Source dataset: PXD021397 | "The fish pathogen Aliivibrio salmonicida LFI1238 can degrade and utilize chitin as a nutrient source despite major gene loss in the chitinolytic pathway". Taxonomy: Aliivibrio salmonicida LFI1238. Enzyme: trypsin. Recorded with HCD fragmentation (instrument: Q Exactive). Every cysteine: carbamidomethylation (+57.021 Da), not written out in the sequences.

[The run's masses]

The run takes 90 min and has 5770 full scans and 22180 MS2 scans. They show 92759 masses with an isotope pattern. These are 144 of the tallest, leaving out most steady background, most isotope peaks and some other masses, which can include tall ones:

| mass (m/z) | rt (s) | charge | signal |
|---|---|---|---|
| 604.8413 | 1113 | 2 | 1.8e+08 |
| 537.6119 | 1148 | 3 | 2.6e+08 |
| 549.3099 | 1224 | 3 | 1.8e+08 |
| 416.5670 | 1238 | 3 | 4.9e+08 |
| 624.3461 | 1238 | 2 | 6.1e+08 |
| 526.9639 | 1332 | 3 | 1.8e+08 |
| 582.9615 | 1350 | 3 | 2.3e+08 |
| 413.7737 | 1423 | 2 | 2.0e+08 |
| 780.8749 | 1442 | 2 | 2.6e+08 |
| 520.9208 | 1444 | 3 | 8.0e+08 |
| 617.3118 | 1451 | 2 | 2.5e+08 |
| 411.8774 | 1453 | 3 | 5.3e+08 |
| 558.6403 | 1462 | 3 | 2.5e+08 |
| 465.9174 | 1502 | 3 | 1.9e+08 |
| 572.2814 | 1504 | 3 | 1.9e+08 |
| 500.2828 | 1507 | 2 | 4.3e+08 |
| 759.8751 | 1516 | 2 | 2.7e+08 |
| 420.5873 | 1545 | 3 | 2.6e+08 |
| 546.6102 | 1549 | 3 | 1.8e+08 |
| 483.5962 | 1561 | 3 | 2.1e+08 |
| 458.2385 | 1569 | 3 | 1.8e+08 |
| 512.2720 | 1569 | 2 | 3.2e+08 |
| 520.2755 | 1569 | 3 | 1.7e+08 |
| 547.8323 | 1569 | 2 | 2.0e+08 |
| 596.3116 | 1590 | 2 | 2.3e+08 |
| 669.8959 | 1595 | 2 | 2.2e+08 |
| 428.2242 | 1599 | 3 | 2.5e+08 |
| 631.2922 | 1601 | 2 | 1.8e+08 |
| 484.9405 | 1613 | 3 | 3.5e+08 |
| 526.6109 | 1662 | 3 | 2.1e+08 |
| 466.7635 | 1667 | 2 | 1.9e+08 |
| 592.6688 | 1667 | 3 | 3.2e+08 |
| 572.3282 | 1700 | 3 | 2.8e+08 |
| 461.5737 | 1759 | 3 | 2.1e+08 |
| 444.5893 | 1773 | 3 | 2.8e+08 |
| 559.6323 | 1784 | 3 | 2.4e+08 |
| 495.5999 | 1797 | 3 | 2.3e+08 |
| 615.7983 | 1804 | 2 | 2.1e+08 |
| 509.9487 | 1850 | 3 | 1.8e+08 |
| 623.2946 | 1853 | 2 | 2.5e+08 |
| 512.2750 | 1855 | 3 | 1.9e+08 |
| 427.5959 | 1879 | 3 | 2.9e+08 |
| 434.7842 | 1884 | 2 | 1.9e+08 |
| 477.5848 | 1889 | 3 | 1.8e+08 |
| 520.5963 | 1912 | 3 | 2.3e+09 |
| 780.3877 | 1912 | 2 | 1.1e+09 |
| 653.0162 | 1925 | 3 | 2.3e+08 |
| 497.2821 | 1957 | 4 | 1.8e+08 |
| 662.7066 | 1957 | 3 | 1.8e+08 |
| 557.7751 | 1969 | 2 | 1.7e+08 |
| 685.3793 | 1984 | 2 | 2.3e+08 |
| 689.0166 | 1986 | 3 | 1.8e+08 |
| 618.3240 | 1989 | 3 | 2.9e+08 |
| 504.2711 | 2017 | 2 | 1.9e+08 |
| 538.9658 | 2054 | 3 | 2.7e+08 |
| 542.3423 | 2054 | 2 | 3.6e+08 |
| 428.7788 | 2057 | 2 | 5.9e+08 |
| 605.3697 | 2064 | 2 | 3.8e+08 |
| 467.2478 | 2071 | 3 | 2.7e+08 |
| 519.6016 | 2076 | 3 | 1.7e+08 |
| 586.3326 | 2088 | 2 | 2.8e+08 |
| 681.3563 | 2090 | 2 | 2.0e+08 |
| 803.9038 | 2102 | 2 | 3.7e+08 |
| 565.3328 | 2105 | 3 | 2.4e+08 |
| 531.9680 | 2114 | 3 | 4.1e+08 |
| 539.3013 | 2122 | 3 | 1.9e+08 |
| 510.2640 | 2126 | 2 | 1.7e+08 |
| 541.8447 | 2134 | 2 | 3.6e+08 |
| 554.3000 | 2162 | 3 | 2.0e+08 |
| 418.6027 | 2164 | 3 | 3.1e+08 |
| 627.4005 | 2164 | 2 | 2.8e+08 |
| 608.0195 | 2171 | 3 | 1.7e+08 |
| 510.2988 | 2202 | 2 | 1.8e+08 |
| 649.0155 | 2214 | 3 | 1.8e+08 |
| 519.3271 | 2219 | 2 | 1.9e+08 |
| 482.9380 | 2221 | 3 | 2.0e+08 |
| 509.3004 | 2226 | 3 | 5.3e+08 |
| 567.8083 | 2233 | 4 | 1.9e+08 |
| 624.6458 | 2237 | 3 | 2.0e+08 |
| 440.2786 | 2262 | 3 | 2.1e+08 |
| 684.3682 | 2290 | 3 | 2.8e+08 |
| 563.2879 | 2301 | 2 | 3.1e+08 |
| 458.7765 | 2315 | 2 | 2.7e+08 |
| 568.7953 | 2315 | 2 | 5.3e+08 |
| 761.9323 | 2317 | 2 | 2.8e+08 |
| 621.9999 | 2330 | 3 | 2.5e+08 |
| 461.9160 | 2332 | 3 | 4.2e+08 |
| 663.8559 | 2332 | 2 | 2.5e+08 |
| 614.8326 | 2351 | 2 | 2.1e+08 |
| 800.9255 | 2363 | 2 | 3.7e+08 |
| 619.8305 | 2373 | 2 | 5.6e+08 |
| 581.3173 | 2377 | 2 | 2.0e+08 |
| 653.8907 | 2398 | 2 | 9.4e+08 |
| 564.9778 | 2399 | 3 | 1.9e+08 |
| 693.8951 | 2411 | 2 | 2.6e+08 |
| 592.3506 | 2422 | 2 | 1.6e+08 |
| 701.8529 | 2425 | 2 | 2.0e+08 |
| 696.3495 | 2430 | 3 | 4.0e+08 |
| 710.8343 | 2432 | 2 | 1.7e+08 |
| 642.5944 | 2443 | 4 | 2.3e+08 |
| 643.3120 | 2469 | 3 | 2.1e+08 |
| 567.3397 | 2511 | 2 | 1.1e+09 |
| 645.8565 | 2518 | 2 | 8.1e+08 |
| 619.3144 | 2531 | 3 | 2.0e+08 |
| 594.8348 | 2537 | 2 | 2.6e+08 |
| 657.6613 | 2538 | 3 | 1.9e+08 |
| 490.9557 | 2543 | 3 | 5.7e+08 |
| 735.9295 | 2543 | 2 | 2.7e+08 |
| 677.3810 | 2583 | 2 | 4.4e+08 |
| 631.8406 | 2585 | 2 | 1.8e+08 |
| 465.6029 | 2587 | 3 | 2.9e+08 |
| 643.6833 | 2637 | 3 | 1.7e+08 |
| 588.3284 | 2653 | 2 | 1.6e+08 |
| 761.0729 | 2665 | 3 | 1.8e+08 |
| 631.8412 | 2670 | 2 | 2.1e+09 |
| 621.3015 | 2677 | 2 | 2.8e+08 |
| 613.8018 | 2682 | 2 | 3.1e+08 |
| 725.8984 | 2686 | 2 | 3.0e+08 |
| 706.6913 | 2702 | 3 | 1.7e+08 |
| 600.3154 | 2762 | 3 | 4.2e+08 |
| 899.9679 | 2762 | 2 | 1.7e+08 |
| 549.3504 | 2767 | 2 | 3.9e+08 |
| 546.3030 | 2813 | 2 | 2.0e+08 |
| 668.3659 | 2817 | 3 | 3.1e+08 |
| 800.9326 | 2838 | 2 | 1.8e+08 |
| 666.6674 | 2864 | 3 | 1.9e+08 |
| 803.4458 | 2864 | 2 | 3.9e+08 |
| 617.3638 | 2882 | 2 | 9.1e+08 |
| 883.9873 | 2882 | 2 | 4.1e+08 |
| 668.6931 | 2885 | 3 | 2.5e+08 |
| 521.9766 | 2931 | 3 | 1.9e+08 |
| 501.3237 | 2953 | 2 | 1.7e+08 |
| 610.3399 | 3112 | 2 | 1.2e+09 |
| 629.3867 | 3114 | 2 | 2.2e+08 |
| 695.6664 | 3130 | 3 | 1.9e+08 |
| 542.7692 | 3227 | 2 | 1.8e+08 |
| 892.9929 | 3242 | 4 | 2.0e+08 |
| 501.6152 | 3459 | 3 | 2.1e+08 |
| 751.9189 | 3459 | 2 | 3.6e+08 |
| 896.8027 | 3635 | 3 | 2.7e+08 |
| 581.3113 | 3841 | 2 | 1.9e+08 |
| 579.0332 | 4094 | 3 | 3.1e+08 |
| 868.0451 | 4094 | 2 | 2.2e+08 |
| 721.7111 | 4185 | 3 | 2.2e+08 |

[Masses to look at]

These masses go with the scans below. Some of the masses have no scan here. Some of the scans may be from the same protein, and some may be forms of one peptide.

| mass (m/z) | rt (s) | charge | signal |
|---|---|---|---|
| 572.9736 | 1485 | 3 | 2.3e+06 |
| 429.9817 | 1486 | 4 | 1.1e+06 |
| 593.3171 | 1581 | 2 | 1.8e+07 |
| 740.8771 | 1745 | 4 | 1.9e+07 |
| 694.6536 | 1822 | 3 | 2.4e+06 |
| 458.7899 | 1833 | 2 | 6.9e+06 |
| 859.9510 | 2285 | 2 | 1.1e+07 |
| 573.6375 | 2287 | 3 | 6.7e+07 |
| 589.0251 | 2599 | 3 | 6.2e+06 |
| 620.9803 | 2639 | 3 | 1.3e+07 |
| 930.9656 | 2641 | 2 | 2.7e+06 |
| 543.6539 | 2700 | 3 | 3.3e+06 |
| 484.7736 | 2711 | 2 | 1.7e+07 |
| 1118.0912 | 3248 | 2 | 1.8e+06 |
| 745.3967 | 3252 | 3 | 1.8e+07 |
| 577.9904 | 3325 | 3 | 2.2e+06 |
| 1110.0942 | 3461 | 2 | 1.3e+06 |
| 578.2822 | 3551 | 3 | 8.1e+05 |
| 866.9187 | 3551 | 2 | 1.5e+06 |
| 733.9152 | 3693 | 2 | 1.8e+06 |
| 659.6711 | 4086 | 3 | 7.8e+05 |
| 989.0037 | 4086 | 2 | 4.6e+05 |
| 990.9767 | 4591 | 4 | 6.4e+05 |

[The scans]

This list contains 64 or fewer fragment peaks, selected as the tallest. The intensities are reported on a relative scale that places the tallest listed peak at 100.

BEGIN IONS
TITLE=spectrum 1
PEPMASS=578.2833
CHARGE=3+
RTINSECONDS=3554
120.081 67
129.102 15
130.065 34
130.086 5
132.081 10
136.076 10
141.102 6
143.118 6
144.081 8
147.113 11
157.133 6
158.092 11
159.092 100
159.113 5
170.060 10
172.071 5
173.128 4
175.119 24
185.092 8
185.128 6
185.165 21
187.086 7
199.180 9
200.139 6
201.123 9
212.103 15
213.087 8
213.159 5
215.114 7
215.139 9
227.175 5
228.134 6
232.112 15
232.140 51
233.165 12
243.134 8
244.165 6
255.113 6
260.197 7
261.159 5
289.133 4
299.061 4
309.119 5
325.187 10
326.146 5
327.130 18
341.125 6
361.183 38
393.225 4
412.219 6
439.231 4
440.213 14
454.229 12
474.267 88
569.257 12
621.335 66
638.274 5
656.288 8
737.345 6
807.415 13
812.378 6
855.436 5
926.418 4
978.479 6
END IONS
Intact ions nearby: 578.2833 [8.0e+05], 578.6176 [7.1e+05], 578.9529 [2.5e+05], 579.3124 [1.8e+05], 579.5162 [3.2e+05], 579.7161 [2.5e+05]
Peak annotations:
ion	m/z
y1	175.119
y2	232.140
y3	361.183
y4	474.267
y5	621.335
y6	807.415
y8	978.479
b2	213.087
b3	327.130
b4	440.213
b5	569.257
b6	656.288
b8	812.378
b9	926.418
y1-NH3	158.092
y2-NH3	215.114
b3-H2O	309.119
b6-H2O	638.274
b7-H2O	737.345
a2	185.092
a4	412.219
internal GN	172.071
internal NL-CO	200.139
internal PN	212.103
internal LE-CO	215.139
internal NL	228.134
internal FL-CO	233.165
internal LE	243.134
internal FL	261.159
internal PNL	325.187
internal PNLE	454.229
immonium F	120.081
immonium W	159.092
Best hit: DPNLESVGNWFLEGR (confidence 0.99)
Protein: Exported protein (VSAL_I2033, B6EHQ7)

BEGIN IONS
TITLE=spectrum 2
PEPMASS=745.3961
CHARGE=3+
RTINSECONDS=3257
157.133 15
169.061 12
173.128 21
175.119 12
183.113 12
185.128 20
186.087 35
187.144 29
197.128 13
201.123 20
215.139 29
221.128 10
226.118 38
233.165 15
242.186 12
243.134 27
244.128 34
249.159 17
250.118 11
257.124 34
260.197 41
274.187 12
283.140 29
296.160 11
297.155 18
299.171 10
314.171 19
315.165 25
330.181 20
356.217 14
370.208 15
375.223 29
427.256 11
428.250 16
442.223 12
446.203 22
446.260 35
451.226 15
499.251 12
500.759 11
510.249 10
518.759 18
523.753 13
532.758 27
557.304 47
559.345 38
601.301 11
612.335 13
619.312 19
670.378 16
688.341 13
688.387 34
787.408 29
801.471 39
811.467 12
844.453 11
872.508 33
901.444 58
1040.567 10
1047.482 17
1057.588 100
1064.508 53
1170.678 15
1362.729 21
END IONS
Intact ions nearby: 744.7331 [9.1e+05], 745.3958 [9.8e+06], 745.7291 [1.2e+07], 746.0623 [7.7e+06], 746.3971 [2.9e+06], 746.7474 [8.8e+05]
Peak annotations:
ion	m/z
y2	260.197
y3	375.223
y4	446.260
y5	559.345
y6	688.387
y7	801.471
y8	872.508
y10	1057.588
y11	1170.678
b2	242.186
b5	619.312
b7	787.408
b8	901.444
b8++	451.226
b9	1064.508
b9++	532.758
y4-H2O	428.250
y6-H2O	670.378
y10-NH3	1040.567
b5-H2O	601.301
b8-H2O++	442.223
b9-NH3	1047.482
b9-H2O++	523.753
internal AI-CO	157.133
internal AI	185.128
internal AN	186.087
internal IE-CO	215.139
internal IE	243.134
internal DK	244.128
internal GQA	257.124
internal PAN	283.140
internal AIE-H2O	296.160
internal IGQ	299.171
internal AIE	314.171
internal ADK	315.165
internal IEL	356.217
internal IGQA	370.208
internal AIEL	427.256
internal PANY	446.203
Best hit: LKEM[Oxidation]TPANYIGQAIELADKL (confidence 0.99)
Protein: Adenylosuccinate lyase (purB, B6EIL0)

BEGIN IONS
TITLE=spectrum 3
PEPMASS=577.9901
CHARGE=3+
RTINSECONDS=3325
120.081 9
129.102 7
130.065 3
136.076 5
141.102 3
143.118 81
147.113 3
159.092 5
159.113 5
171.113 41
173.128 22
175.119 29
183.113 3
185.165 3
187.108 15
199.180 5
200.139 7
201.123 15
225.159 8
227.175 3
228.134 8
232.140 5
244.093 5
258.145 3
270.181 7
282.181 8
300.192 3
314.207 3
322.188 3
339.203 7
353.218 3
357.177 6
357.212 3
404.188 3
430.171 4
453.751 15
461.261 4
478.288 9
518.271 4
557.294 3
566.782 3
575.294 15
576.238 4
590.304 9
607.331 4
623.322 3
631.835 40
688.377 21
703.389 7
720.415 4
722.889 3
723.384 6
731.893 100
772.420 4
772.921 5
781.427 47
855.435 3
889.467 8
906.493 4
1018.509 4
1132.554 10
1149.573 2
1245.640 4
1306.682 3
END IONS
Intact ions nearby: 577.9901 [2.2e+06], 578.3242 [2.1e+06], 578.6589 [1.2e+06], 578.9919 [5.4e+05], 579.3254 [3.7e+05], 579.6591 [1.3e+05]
Peak annotations:
ion	m/z
y1	175.119
y3	478.288
y4	607.331
y5	720.415
y6	906.493
y6++	453.751
y7++	518.271
y8	1149.573
y8++	575.294
y9++	631.835
y10++	688.377
y11++	731.893
y12++	781.427
b2	171.113
b3	270.181
b4	357.212
y3-NH3	461.261
y4-NH3	590.304
y5-NH3	703.389
y6-NH3	889.467
y7-NH3	1018.509
y8-NH3	1132.554
y8-NH3++	566.782
y9-NH3	1245.640
y9-NH3++	623.322
y11-H2O++	722.889
y11-NH3++	723.384
y12-H2O++	772.420
y12-NH3++	772.921
b4-H2O	339.203
a2	143.118
internal VS-CO	159.113
internal SI-CO	173.128
internal SI-H2O	183.113
internal VS	187.108
internal IL-CO	199.180
internal LN-CO	200.139
internal SI	201.123
internal IL	227.175
internal LN	228.134
internal NE	244.093
internal LVS-H2O	282.181
internal LVS	300.192
internal SIL	314.207
internal LNE	357.177
internal NEW	430.171
immonium F	120.081
immonium W	159.092
Best hit: GLVSILNEWIEFRR (confidence 0.99)
Protein: DNA topoisomerase 4 subunit A (parC, B6ELZ0)

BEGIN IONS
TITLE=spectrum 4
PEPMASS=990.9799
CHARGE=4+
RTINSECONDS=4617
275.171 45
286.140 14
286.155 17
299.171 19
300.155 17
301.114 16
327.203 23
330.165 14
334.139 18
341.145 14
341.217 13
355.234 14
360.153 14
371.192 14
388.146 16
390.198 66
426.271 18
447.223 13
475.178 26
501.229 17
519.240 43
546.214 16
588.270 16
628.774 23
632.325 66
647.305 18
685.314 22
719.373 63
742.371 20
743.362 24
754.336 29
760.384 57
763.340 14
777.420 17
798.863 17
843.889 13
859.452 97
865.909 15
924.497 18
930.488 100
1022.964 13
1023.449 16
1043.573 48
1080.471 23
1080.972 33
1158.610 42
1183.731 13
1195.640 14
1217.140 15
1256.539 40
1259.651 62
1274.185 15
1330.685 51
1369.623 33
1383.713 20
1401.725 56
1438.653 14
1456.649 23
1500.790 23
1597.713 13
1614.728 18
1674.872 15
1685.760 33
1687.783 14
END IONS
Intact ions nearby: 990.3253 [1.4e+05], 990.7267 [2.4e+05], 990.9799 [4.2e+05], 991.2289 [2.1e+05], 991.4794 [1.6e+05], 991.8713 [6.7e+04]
Peak annotations: none made
Best hit: no confident match

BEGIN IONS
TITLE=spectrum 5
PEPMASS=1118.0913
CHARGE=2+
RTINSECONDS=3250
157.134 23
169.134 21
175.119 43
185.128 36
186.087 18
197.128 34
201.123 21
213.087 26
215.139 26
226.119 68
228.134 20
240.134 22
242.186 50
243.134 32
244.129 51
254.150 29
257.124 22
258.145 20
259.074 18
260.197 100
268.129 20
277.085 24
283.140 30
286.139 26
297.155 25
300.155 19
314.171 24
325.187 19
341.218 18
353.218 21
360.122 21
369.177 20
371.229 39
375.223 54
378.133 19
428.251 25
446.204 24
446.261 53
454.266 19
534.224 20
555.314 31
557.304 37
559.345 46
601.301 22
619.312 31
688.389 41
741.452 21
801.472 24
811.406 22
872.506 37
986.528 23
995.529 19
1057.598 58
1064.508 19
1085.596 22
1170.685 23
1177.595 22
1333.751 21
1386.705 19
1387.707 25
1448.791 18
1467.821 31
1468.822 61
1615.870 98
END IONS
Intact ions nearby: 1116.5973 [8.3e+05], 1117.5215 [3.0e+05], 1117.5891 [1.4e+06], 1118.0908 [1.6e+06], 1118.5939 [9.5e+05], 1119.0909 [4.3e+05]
Peak annotations:
ion	m/z
y2	260.197
y3	375.223
y4	446.261
y5	559.345
y6	688.389
y7	801.472
y8	872.506
y10	1057.598
y15	1615.870
b2	242.186
b3	371.229
b5	619.312
b9	1064.508
b10	1177.595
y4-H2O	428.251
b3-H2O	353.218
b4-CH4SO	454.266
b5-CH4SO	555.314
b5-H2O	601.301
prec-CH4SO++	1085.596
internal GQA	257.124
internal PAN	283.140
internal LAD	300.155
internal AIE	314.171
internal EM[Oxidation]T-H2O	360.122
internal EM[Oxidation]T	378.133
internal PANY	446.204
Best hit: LKEM[Oxidation]TPANYIGQAIELADKL at M+1 (confidence 0.99)
Protein: Adenylosuccinate lyase (purB, B6EIL0)

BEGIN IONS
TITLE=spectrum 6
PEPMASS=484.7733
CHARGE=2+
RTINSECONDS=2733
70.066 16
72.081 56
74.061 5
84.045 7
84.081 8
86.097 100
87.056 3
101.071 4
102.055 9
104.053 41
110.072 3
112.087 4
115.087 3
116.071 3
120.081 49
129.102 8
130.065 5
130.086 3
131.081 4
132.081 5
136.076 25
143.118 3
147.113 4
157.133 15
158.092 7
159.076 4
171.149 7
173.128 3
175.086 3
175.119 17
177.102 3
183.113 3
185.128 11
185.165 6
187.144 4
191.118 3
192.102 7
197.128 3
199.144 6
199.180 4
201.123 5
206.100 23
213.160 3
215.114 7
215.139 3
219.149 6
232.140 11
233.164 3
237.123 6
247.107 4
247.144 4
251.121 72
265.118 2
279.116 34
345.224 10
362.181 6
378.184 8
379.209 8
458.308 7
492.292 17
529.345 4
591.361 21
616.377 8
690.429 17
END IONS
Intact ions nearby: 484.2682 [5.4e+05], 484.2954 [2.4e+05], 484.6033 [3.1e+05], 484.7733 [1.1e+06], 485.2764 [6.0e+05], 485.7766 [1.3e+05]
Peak annotations: none made
Best hit: no confident match

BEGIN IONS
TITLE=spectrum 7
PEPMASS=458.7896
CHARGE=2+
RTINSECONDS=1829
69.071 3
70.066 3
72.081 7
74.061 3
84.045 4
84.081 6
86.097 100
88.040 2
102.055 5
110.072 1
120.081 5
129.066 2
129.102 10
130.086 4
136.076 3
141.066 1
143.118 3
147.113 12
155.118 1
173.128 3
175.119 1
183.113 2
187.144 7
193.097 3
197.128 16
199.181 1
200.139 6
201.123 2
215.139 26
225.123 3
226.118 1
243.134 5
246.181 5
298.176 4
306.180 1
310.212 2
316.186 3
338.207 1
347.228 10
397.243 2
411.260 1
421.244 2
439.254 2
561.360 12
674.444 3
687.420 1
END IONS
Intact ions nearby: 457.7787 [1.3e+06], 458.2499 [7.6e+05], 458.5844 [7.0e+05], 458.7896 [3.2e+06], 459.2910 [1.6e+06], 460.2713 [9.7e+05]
Peak annotations:
ion	m/z
y1	147.113
y2	246.181
y3	347.228
y5	561.360
y6	674.444
b2	243.134
y1-H2O	129.102
y1-NH3	130.086
b2-H2O	225.123
b3-H2O	338.207
b4-H2O	439.254
a1	102.055
a2	215.139
internal TV-CO	173.128
internal TV-H2O	183.113
internal TV	201.123
internal TIT-H2O	298.176
internal TIT	316.186
immonium V	72.081
immonium T	74.061
immonium E-H2O	84.045
immonium K-NH3	84.081
immonium L/I	86.097
Best hit: ELITITVK (confidence 0.99)
Protein: Exported protein (VSAL_I2033, B6EHQ7)

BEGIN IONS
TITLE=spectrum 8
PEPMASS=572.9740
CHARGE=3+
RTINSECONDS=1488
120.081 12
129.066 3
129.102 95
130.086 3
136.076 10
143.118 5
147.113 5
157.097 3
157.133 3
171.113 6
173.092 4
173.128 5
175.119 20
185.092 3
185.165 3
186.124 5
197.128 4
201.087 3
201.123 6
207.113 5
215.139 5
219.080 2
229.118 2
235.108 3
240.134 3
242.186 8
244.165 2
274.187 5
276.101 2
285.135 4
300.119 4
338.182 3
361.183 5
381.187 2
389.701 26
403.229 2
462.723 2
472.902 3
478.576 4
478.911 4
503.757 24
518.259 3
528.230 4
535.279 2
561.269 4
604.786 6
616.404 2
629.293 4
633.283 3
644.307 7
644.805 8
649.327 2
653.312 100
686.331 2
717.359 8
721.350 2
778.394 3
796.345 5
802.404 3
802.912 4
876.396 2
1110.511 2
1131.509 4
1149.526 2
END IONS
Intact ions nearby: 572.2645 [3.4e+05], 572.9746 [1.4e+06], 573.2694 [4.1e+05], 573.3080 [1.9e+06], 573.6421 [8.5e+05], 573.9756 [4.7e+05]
Peak annotations:
ion	m/z
y1	175.119
y3	361.183
y6	778.394
y6++	389.701
y8++	503.757
y9++	561.269
y10++	604.786
y11++	653.312
y12++	717.359
y12+++	478.576
y14+++	535.279
b2	171.113
y6-NH3++	381.187
y7-NH3	876.396
y11-H2O++	644.307
y11-NH3++	644.805
a2	143.118
internal PS-CO	157.097
internal PS	185.092
internal DL-CO	201.123
internal DL	229.118
internal LK	242.186
internal PSD	300.119
internal PSDLD	528.230
immonium F	120.081
y12+++ isotope	478.911
Best hit: LGLKPSDLDNFRGER (confidence 0.99)
Protein: DNA topoisomerase 4 subunit A (parC, B6ELZ0)
Probably co-isolated: GAM[Oxidation]ALFGEKYDDEVR [z=3] - b2 129.066, y2 274.187, b3 276.101, y3 403.229, y4 518.259, y5 633.283, y6 796.345, y9 1110.511

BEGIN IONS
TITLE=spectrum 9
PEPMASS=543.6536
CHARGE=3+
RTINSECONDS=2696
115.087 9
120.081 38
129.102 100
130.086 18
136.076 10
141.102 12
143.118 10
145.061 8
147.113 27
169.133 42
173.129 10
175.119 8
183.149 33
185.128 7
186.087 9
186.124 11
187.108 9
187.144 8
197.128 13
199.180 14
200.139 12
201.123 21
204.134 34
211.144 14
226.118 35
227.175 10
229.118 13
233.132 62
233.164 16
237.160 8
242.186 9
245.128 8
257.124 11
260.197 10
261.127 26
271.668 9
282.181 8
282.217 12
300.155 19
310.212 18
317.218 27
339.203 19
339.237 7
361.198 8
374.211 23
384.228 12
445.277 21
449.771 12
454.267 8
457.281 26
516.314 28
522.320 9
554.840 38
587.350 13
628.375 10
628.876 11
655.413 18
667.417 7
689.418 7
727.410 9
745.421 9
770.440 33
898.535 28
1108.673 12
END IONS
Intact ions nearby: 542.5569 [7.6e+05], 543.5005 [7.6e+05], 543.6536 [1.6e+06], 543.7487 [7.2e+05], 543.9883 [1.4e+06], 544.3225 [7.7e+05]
Peak annotations:
ion	m/z
y1	147.113
y2	204.134
y3	317.218
y4	445.277
y5++	271.668
y6	655.413
y7	770.440
y8	898.535
y8++	449.771
y10	1108.673
y10++	554.840
y11++	628.375
b2	261.127
b3	374.211
y1-H2O	129.102
y1-NH3	130.086
y2-H2O	186.124
y2-NH3	187.108
b2-CH4SO	197.128
b3-CH4SO	310.212
b4-CH4SO	457.281
b6-CH4SO	667.417
a2	233.132
prec-CH4SO+++	522.320
internal LPQ	339.203
internal PIK	339.237
internal PIKD	454.267
immonium F	120.081
y11++ isotope	628.876
Best hit: M[Oxidation]LLFPIKDLPQLGK (confidence 0.99)
Protein: DNA topoisomerase 4 subunit A (parC, B6ELZ0)

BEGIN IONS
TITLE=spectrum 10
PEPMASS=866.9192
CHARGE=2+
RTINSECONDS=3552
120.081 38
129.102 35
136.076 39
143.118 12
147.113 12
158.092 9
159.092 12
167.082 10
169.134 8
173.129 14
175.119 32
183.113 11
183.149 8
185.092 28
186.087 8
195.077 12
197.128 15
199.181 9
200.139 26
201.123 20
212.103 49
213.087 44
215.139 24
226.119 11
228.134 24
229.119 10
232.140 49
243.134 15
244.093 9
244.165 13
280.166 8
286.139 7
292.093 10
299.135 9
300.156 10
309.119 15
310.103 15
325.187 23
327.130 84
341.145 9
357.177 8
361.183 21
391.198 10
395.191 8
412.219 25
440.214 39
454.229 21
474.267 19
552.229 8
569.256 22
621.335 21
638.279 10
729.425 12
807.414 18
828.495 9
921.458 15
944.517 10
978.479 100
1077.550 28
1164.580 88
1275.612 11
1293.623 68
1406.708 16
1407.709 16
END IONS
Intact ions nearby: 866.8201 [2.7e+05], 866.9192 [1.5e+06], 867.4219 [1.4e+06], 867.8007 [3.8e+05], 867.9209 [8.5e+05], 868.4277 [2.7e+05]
Same neutral mass as scan 1, in a different charge state and at about the same time. The peaks in common include that scan's b5, y1, y2, y3, y4, y5, y6 and y8.
Peak annotations:
ion	m/z
y1	175.119
y2	232.140
y3	361.183
y4	474.267
y5	621.335
y6	807.414
y7	921.458
y8	978.479
y9	1077.550
y10	1164.580
y11	1293.623
y12	1406.708
b2	213.087
b3	327.130
b4	440.214
b5	569.256
y1-NH3	158.092
y11-H2O	1275.612
b2-H2O	195.077
b3-H2O	309.119
b3-NH3	310.103
b5-NH3	552.229
b6-H2O	638.279
a2	185.092
a3	299.135
a4	412.219
internal NL-CO	200.139
internal PN	212.103
internal LE-CO	215.139
internal NL	228.134
internal LE	243.134
internal LEG	300.156
internal PNL	325.187
internal NLE	357.177
internal PNLE	454.229
immonium F	120.081
immonium W	159.092
y12 isotope	1407.709
Best hit: DPNLESVGNWFLEGR (confidence 0.99)
Protein: Exported protein (VSAL_I2033, B6EHQ7)

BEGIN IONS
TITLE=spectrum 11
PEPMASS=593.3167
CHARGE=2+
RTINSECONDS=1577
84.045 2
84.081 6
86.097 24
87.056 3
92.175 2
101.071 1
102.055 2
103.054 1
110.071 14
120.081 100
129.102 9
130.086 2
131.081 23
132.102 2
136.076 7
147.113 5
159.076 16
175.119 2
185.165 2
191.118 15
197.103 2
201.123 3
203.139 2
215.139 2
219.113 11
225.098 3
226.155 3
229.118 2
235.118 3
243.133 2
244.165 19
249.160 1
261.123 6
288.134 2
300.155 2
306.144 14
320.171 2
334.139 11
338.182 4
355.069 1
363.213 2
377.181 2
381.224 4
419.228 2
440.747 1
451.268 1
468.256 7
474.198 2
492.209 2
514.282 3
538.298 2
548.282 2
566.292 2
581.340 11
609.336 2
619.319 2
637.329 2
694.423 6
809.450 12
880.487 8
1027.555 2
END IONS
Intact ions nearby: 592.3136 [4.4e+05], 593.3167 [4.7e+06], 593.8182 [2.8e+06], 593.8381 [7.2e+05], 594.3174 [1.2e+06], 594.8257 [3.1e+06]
Peak annotations:
ion	m/z
y1	147.113
y2	244.165
y3	381.224
y4	468.256
y5	581.340
y6	694.423
y7	809.450
y8	880.487
y8++	440.747
y9	1027.555
y9++	514.282
b2	159.076
b3	306.144
b4	377.181
b5	492.209
y1-H2O	129.102
y1-NH3	130.086
y2-H2O	226.155
y3-H2O	363.213
b3-H2O	288.134
b5-H2O	474.198
a2	131.081
internal AF-CO	191.118
internal SH-CO	197.103
internal LS	201.123
internal AF	219.113
internal SH	225.098
internal DI	229.118
internal HP	235.118
internal ADI	300.155
internal LSH-H2O	320.171
internal FAD	334.139
internal LSH	338.182
internal ILSH	451.268
immonium K-NH3	84.081
immonium L/I	86.097
immonium H	110.071
immonium F	120.081
Best hit: SAFADILSHPK (confidence 0.99)
Protein: Exported protein (VSAL_I2033, B6EHQ7)

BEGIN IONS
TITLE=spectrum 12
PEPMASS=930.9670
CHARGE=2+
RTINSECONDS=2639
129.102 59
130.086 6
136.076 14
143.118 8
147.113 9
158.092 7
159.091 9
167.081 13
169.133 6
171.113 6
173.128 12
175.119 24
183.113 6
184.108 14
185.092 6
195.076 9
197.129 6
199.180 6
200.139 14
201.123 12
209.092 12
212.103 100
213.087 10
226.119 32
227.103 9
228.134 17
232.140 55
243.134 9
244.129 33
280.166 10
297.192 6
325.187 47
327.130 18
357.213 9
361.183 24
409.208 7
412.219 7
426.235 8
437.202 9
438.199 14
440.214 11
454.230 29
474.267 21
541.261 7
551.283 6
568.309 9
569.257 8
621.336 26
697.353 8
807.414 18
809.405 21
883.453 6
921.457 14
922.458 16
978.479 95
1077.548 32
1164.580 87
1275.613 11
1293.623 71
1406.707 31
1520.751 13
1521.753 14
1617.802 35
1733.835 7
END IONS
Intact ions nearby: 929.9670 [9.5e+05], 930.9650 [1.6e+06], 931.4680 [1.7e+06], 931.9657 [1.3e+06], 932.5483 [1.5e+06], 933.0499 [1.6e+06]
Relative to scan 1, the neutral mass is about 128.09 Da heavier. The peaks in common include scan 1's y1, y2, y3, y4, y5, y6 and y8. Moved by the same mass: scan 1's b4 to 568.309 (b5 here), b5 to 697.353 (b6 here).
Peak annotations:
ion	m/z
y1	175.119
y2	232.140
y3	361.183
y4	474.267
y5	621.336
y6	807.414
y7	921.457
y8	978.479
y9	1077.548
y10	1164.580
y11	1293.623
y12	1406.707
y13	1520.751
y14	1617.802
y14++	809.405
b2	244.129
b5	568.309
b6	697.353
b8	883.453
y1-NH3	158.092
y11-H2O	1275.613
b2-H2O	226.119
b2-NH3	227.103
b4-NH3	438.199
b5-NH3	551.283
prec-NH3++	922.458
internal PN-CO	184.108
internal DP-CO	185.092
internal NL-CO	200.139
internal PN	212.103
internal DP	213.087
internal NL	228.134
internal LE	243.134
internal PNL	325.187
internal DPN	327.130
internal DPNL	440.214
internal PNLE	454.230
internal PNLES	541.261
immonium W	159.091
y13 isotope	1521.753
Best hit: KDPNLESVGNWFLEGR (confidence 0.99)
Protein: Exported protein (VSAL_I2033, B6EHQ7)

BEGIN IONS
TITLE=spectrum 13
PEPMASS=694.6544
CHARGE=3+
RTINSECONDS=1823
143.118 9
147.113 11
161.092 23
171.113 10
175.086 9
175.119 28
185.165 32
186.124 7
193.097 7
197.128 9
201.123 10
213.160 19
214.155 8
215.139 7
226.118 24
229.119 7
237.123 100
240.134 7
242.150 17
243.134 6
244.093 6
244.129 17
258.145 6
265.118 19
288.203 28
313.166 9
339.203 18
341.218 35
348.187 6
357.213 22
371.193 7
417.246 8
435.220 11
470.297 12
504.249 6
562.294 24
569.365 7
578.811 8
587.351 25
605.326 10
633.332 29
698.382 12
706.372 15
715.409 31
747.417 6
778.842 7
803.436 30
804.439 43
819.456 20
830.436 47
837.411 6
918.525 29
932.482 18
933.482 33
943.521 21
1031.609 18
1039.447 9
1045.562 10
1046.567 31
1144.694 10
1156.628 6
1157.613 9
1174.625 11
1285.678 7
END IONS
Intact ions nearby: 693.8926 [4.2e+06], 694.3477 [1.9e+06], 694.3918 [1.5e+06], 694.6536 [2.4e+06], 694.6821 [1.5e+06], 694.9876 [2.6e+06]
Peak annotations: none made
Best hit: unknown
Part of the spectrum fits: VIQLEGIAGTSAAR [z=2] - y1 175.119, b2 213.160, b3 341.218, y6 562.294, y7 633.332, y9 803.436, y10 932.482, y11 1045.562

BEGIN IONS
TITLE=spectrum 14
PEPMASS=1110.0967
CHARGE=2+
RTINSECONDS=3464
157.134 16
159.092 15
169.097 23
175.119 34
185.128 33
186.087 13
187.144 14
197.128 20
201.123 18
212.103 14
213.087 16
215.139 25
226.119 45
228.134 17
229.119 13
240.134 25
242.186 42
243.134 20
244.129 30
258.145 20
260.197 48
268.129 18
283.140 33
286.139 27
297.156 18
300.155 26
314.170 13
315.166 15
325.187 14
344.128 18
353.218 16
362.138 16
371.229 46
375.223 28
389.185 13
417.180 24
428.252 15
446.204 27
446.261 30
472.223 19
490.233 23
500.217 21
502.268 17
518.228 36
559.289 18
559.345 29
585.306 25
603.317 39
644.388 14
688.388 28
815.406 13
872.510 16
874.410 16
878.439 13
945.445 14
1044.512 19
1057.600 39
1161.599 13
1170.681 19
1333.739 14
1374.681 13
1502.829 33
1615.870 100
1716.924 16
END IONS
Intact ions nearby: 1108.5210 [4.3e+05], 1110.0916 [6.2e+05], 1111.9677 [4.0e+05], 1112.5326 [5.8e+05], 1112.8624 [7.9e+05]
Peak annotations:
ion	m/z
y2	260.197
y3	375.223
y4	446.261
y5	559.345
y6	688.388
y8	872.510
y11	1170.681
y12	1333.739
y15	1615.870
y16	1716.924
b2	242.186
b3	371.229
b4	502.268
b5	603.317
b10	1161.599
y4-H2O	428.252
b3-H2O	353.218
b5-H2O	585.306
internal PAN	283.140
internal LAD	300.155
internal AIE	314.170
internal ADK	315.166
internal EMT-H2O	344.128
internal EMT	362.138
internal KEM	389.185
internal PANY	446.204
internal KEMT	490.233
internal PANYI	559.289
Best hit: LKEMTPANYIGQAIELADKL at M+1 (confidence 0.99)
Protein: Adenylosuccinate lyase (purB, B6EIL0)

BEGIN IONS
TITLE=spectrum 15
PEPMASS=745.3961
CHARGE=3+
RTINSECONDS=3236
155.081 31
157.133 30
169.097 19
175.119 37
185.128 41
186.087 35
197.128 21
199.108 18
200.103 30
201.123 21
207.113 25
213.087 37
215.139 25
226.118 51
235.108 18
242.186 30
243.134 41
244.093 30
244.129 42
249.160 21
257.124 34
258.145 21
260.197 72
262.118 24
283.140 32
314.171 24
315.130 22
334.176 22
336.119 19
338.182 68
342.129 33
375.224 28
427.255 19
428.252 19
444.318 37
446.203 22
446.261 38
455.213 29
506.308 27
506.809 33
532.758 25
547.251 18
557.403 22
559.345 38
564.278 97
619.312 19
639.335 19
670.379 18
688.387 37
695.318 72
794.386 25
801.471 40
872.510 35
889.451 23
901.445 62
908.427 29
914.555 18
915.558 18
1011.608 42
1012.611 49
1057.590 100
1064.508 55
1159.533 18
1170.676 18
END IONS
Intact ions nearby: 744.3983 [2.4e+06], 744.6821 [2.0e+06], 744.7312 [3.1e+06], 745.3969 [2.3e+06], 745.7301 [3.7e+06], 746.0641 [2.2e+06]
The same precursor as scan 2 and at about the same time. Recurring here: that scan's y3, y4, y5, y6, y7, y8, y10 and y11.
Peak annotations:
ion	m/z
y2	260.197
y3	375.224
y4	446.261
y5	559.345
y6	688.387
y7	801.471
y8	872.510
y10	1057.590
y11	1170.676
b2	242.186
b5	619.312
b8	901.445
b9	1064.508
b9++	532.758
y4-H2O	428.252
y6-H2O	670.379
internal GQA	257.124
internal PAN	283.140
internal AIE	314.171
internal YIG	334.176
internal AIEL	427.255
internal PANY	446.203
Best hit: LKEM[Oxidation]TPANYIGQAIELADKL (confidence 0.99)
Protein: Adenylosuccinate lyase (purB, B6EIL0)

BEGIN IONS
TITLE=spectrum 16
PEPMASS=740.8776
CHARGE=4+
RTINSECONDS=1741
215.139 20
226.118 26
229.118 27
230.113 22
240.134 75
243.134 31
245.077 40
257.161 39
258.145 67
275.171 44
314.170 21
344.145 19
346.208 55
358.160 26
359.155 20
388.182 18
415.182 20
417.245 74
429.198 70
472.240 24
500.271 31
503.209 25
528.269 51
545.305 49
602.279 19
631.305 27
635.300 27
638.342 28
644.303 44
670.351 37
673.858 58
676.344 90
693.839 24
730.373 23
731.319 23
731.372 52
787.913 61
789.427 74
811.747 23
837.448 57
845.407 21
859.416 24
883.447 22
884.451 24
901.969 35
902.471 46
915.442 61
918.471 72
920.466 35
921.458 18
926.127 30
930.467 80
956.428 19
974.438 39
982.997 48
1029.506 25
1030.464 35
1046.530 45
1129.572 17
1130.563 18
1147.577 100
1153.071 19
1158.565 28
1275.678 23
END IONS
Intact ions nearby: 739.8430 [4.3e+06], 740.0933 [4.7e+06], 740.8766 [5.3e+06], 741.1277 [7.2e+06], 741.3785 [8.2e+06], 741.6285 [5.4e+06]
Peak annotations: none made
Best hit: no peptide assigned

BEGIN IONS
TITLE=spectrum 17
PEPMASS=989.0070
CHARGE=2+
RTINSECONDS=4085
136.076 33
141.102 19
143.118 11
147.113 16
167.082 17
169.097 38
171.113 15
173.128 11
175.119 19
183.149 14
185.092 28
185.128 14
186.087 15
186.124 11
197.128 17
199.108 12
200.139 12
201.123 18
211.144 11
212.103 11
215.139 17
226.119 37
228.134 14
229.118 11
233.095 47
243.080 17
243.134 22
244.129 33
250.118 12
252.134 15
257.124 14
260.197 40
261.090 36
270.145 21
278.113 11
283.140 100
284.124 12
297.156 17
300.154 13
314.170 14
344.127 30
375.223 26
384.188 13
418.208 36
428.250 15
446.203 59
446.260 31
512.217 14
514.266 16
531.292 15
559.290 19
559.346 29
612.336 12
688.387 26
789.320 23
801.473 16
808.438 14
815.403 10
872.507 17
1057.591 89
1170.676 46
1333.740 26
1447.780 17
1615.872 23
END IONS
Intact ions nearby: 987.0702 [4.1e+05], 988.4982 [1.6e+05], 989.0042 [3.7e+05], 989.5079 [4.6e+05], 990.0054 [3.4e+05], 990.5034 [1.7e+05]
Against scan 2, this peptide measures about 257.17 Da lighter. Shared peaks include that scan's y3, y4, y5, y6, y7, y8, y10 and y11.
Peak annotations:
ion	m/z
y2	260.197
y3	375.223
y4	446.260
y5	559.346
y6	688.387
y7	801.473
y8	872.507
y10	1057.591
y11	1170.676
y12	1333.740
y13	1447.780
y15	1615.872
y15++	808.438
b2	261.090
y4-H2O	428.250
b2-H2O	243.080
b3-H2O	344.127
b5-H2O	512.217
b7-H2O	789.320
a2	233.095
internal PA-CO	141.102
internal IG-CO	143.118
internal PA	169.097
internal IG	171.113
internal AI	185.128
internal AN	186.087
internal TP	199.108
internal IE-CO	215.139
internal IE	243.134
internal DK	244.129
internal NY-CO	250.118
internal TPA-H2O	252.134
internal GQA	257.124
internal TPA	270.145
internal NY	278.113
internal PAN	283.140
internal LAD	300.154
internal AIE	314.170
internal TPAN	384.188
internal PANY	446.203
internal PANYI	559.290
immonium Y	136.076
Best hit: EMTPANYIGQAIELADKL (confidence 0.99)
Protein: Adenylosuccinate lyase (purB, B6EIL0)

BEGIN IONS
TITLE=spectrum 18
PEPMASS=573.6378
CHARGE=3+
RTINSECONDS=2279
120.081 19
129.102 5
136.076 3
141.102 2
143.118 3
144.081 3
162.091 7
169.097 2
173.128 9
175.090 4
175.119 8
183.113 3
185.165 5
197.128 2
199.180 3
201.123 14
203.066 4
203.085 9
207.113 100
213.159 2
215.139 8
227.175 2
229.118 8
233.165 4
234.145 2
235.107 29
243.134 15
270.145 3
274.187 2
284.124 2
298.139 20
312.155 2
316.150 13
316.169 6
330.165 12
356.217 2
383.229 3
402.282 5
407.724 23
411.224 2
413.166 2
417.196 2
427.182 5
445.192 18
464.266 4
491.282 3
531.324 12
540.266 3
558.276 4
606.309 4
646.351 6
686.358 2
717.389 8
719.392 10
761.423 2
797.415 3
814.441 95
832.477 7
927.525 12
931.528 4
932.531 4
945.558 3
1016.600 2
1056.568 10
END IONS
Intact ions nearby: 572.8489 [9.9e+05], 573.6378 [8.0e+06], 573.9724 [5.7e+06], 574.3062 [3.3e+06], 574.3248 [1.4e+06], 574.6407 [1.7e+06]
Peak annotations:
ion	m/z
y1	175.119
y2	274.187
y3	402.282
y4	531.324
y5	646.351
y6	717.389
y7	814.441
y7++	407.724
y8	927.525
y8++	464.266
y9	1056.568
y12++	686.358
b2	235.107
y7-NH3	797.415
a2	207.113
internal PA-CO	141.102
internal PA	169.097
internal SL-CO	173.128
internal SL-H2O	183.113
internal SL	201.123
internal DS	203.066
internal LE-CO	215.139
internal ID	229.118
internal LE	243.134
internal PAD	284.124
internal IDS-H2O	298.139
internal SLE-H2O	312.155
internal IDS	316.150
internal SLE	330.165
internal LEI	356.217
internal EIPA	411.224
internal PADE	413.166
internal DSLE	445.192
immonium F	120.081
Best hit: SFIDSLEIPADEKVR (confidence 0.99)
Protein: Adenylosuccinate lyase (purB, B6EIL0)

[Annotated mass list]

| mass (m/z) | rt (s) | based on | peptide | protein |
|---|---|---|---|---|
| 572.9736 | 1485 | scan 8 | LGLKPSDLDNFRGER | parC |
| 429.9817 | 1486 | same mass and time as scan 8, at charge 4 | LGLKPSDLDNFRGER | parC |
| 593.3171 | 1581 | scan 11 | SAFADILSHPK | Exported protein (B6EHQ7) |
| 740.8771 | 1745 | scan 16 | unknown | - |
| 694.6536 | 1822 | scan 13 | unknown | - |
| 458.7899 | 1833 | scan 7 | ELITITVK | Exported protein (B6EHQ7) |
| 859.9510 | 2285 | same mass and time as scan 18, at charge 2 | SFIDSLEIPADEKVR | purB |
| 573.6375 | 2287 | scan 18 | SFIDSLEIPADEKVR | purB |
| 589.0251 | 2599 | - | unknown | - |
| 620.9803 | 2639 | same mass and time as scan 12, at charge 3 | KDPNLESVGNWFLEGR | Exported protein (B6EHQ7) |
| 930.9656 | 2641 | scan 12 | KDPNLESVGNWFLEGR | Exported protein (B6EHQ7) |
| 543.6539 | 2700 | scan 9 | M[Oxidation]LLFPIKDLPQLGK | parC |
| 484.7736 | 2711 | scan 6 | unknown | - |
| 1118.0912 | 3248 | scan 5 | LKEM[Oxidation]TPANYIGQAIELADKL at M+1 | purB |
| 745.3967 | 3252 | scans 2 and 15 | LKEM[Oxidation]TPANYIGQAIELADKL | purB |
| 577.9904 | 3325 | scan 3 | GLVSILNEWIEFRR | parC |
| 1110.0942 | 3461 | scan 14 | LKEMTPANYIGQAIELADKL at M+1 | purB |
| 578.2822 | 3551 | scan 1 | DPNLESVGNWFLEGR | Exported protein (B6EHQ7) |
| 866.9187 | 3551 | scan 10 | DPNLESVGNWFLEGR | Exported protein (B6EHQ7) |
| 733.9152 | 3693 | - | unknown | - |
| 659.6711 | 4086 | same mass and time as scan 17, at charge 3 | EMTPANYIGQAIELADKL | purB |
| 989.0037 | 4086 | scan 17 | EMTPANYIGQAIELADKL | purB |
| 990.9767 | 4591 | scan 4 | unknown | - |

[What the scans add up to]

- Scans 1, 7, 10, 11 and 12: 4 peptides of Exported protein (VSAL_I2033, B6EHQ7). These scans cover residues 42-65 and 138-148 of its 170 residues.
- Scans 2, 5, 14, 15, 17 and 18: 3 peptides of Adenylosuccinate lyase (purB, B6EIL0). These scans cover residues 422-456 of its 456 residues.
- Scans 3, 8 and 9: 3 peptides of DNA topoisomerase 4 subunit A (parC, B6ELZ0). These scans cover residues 347-360, 658-671 and 713-727 of its 756 residues.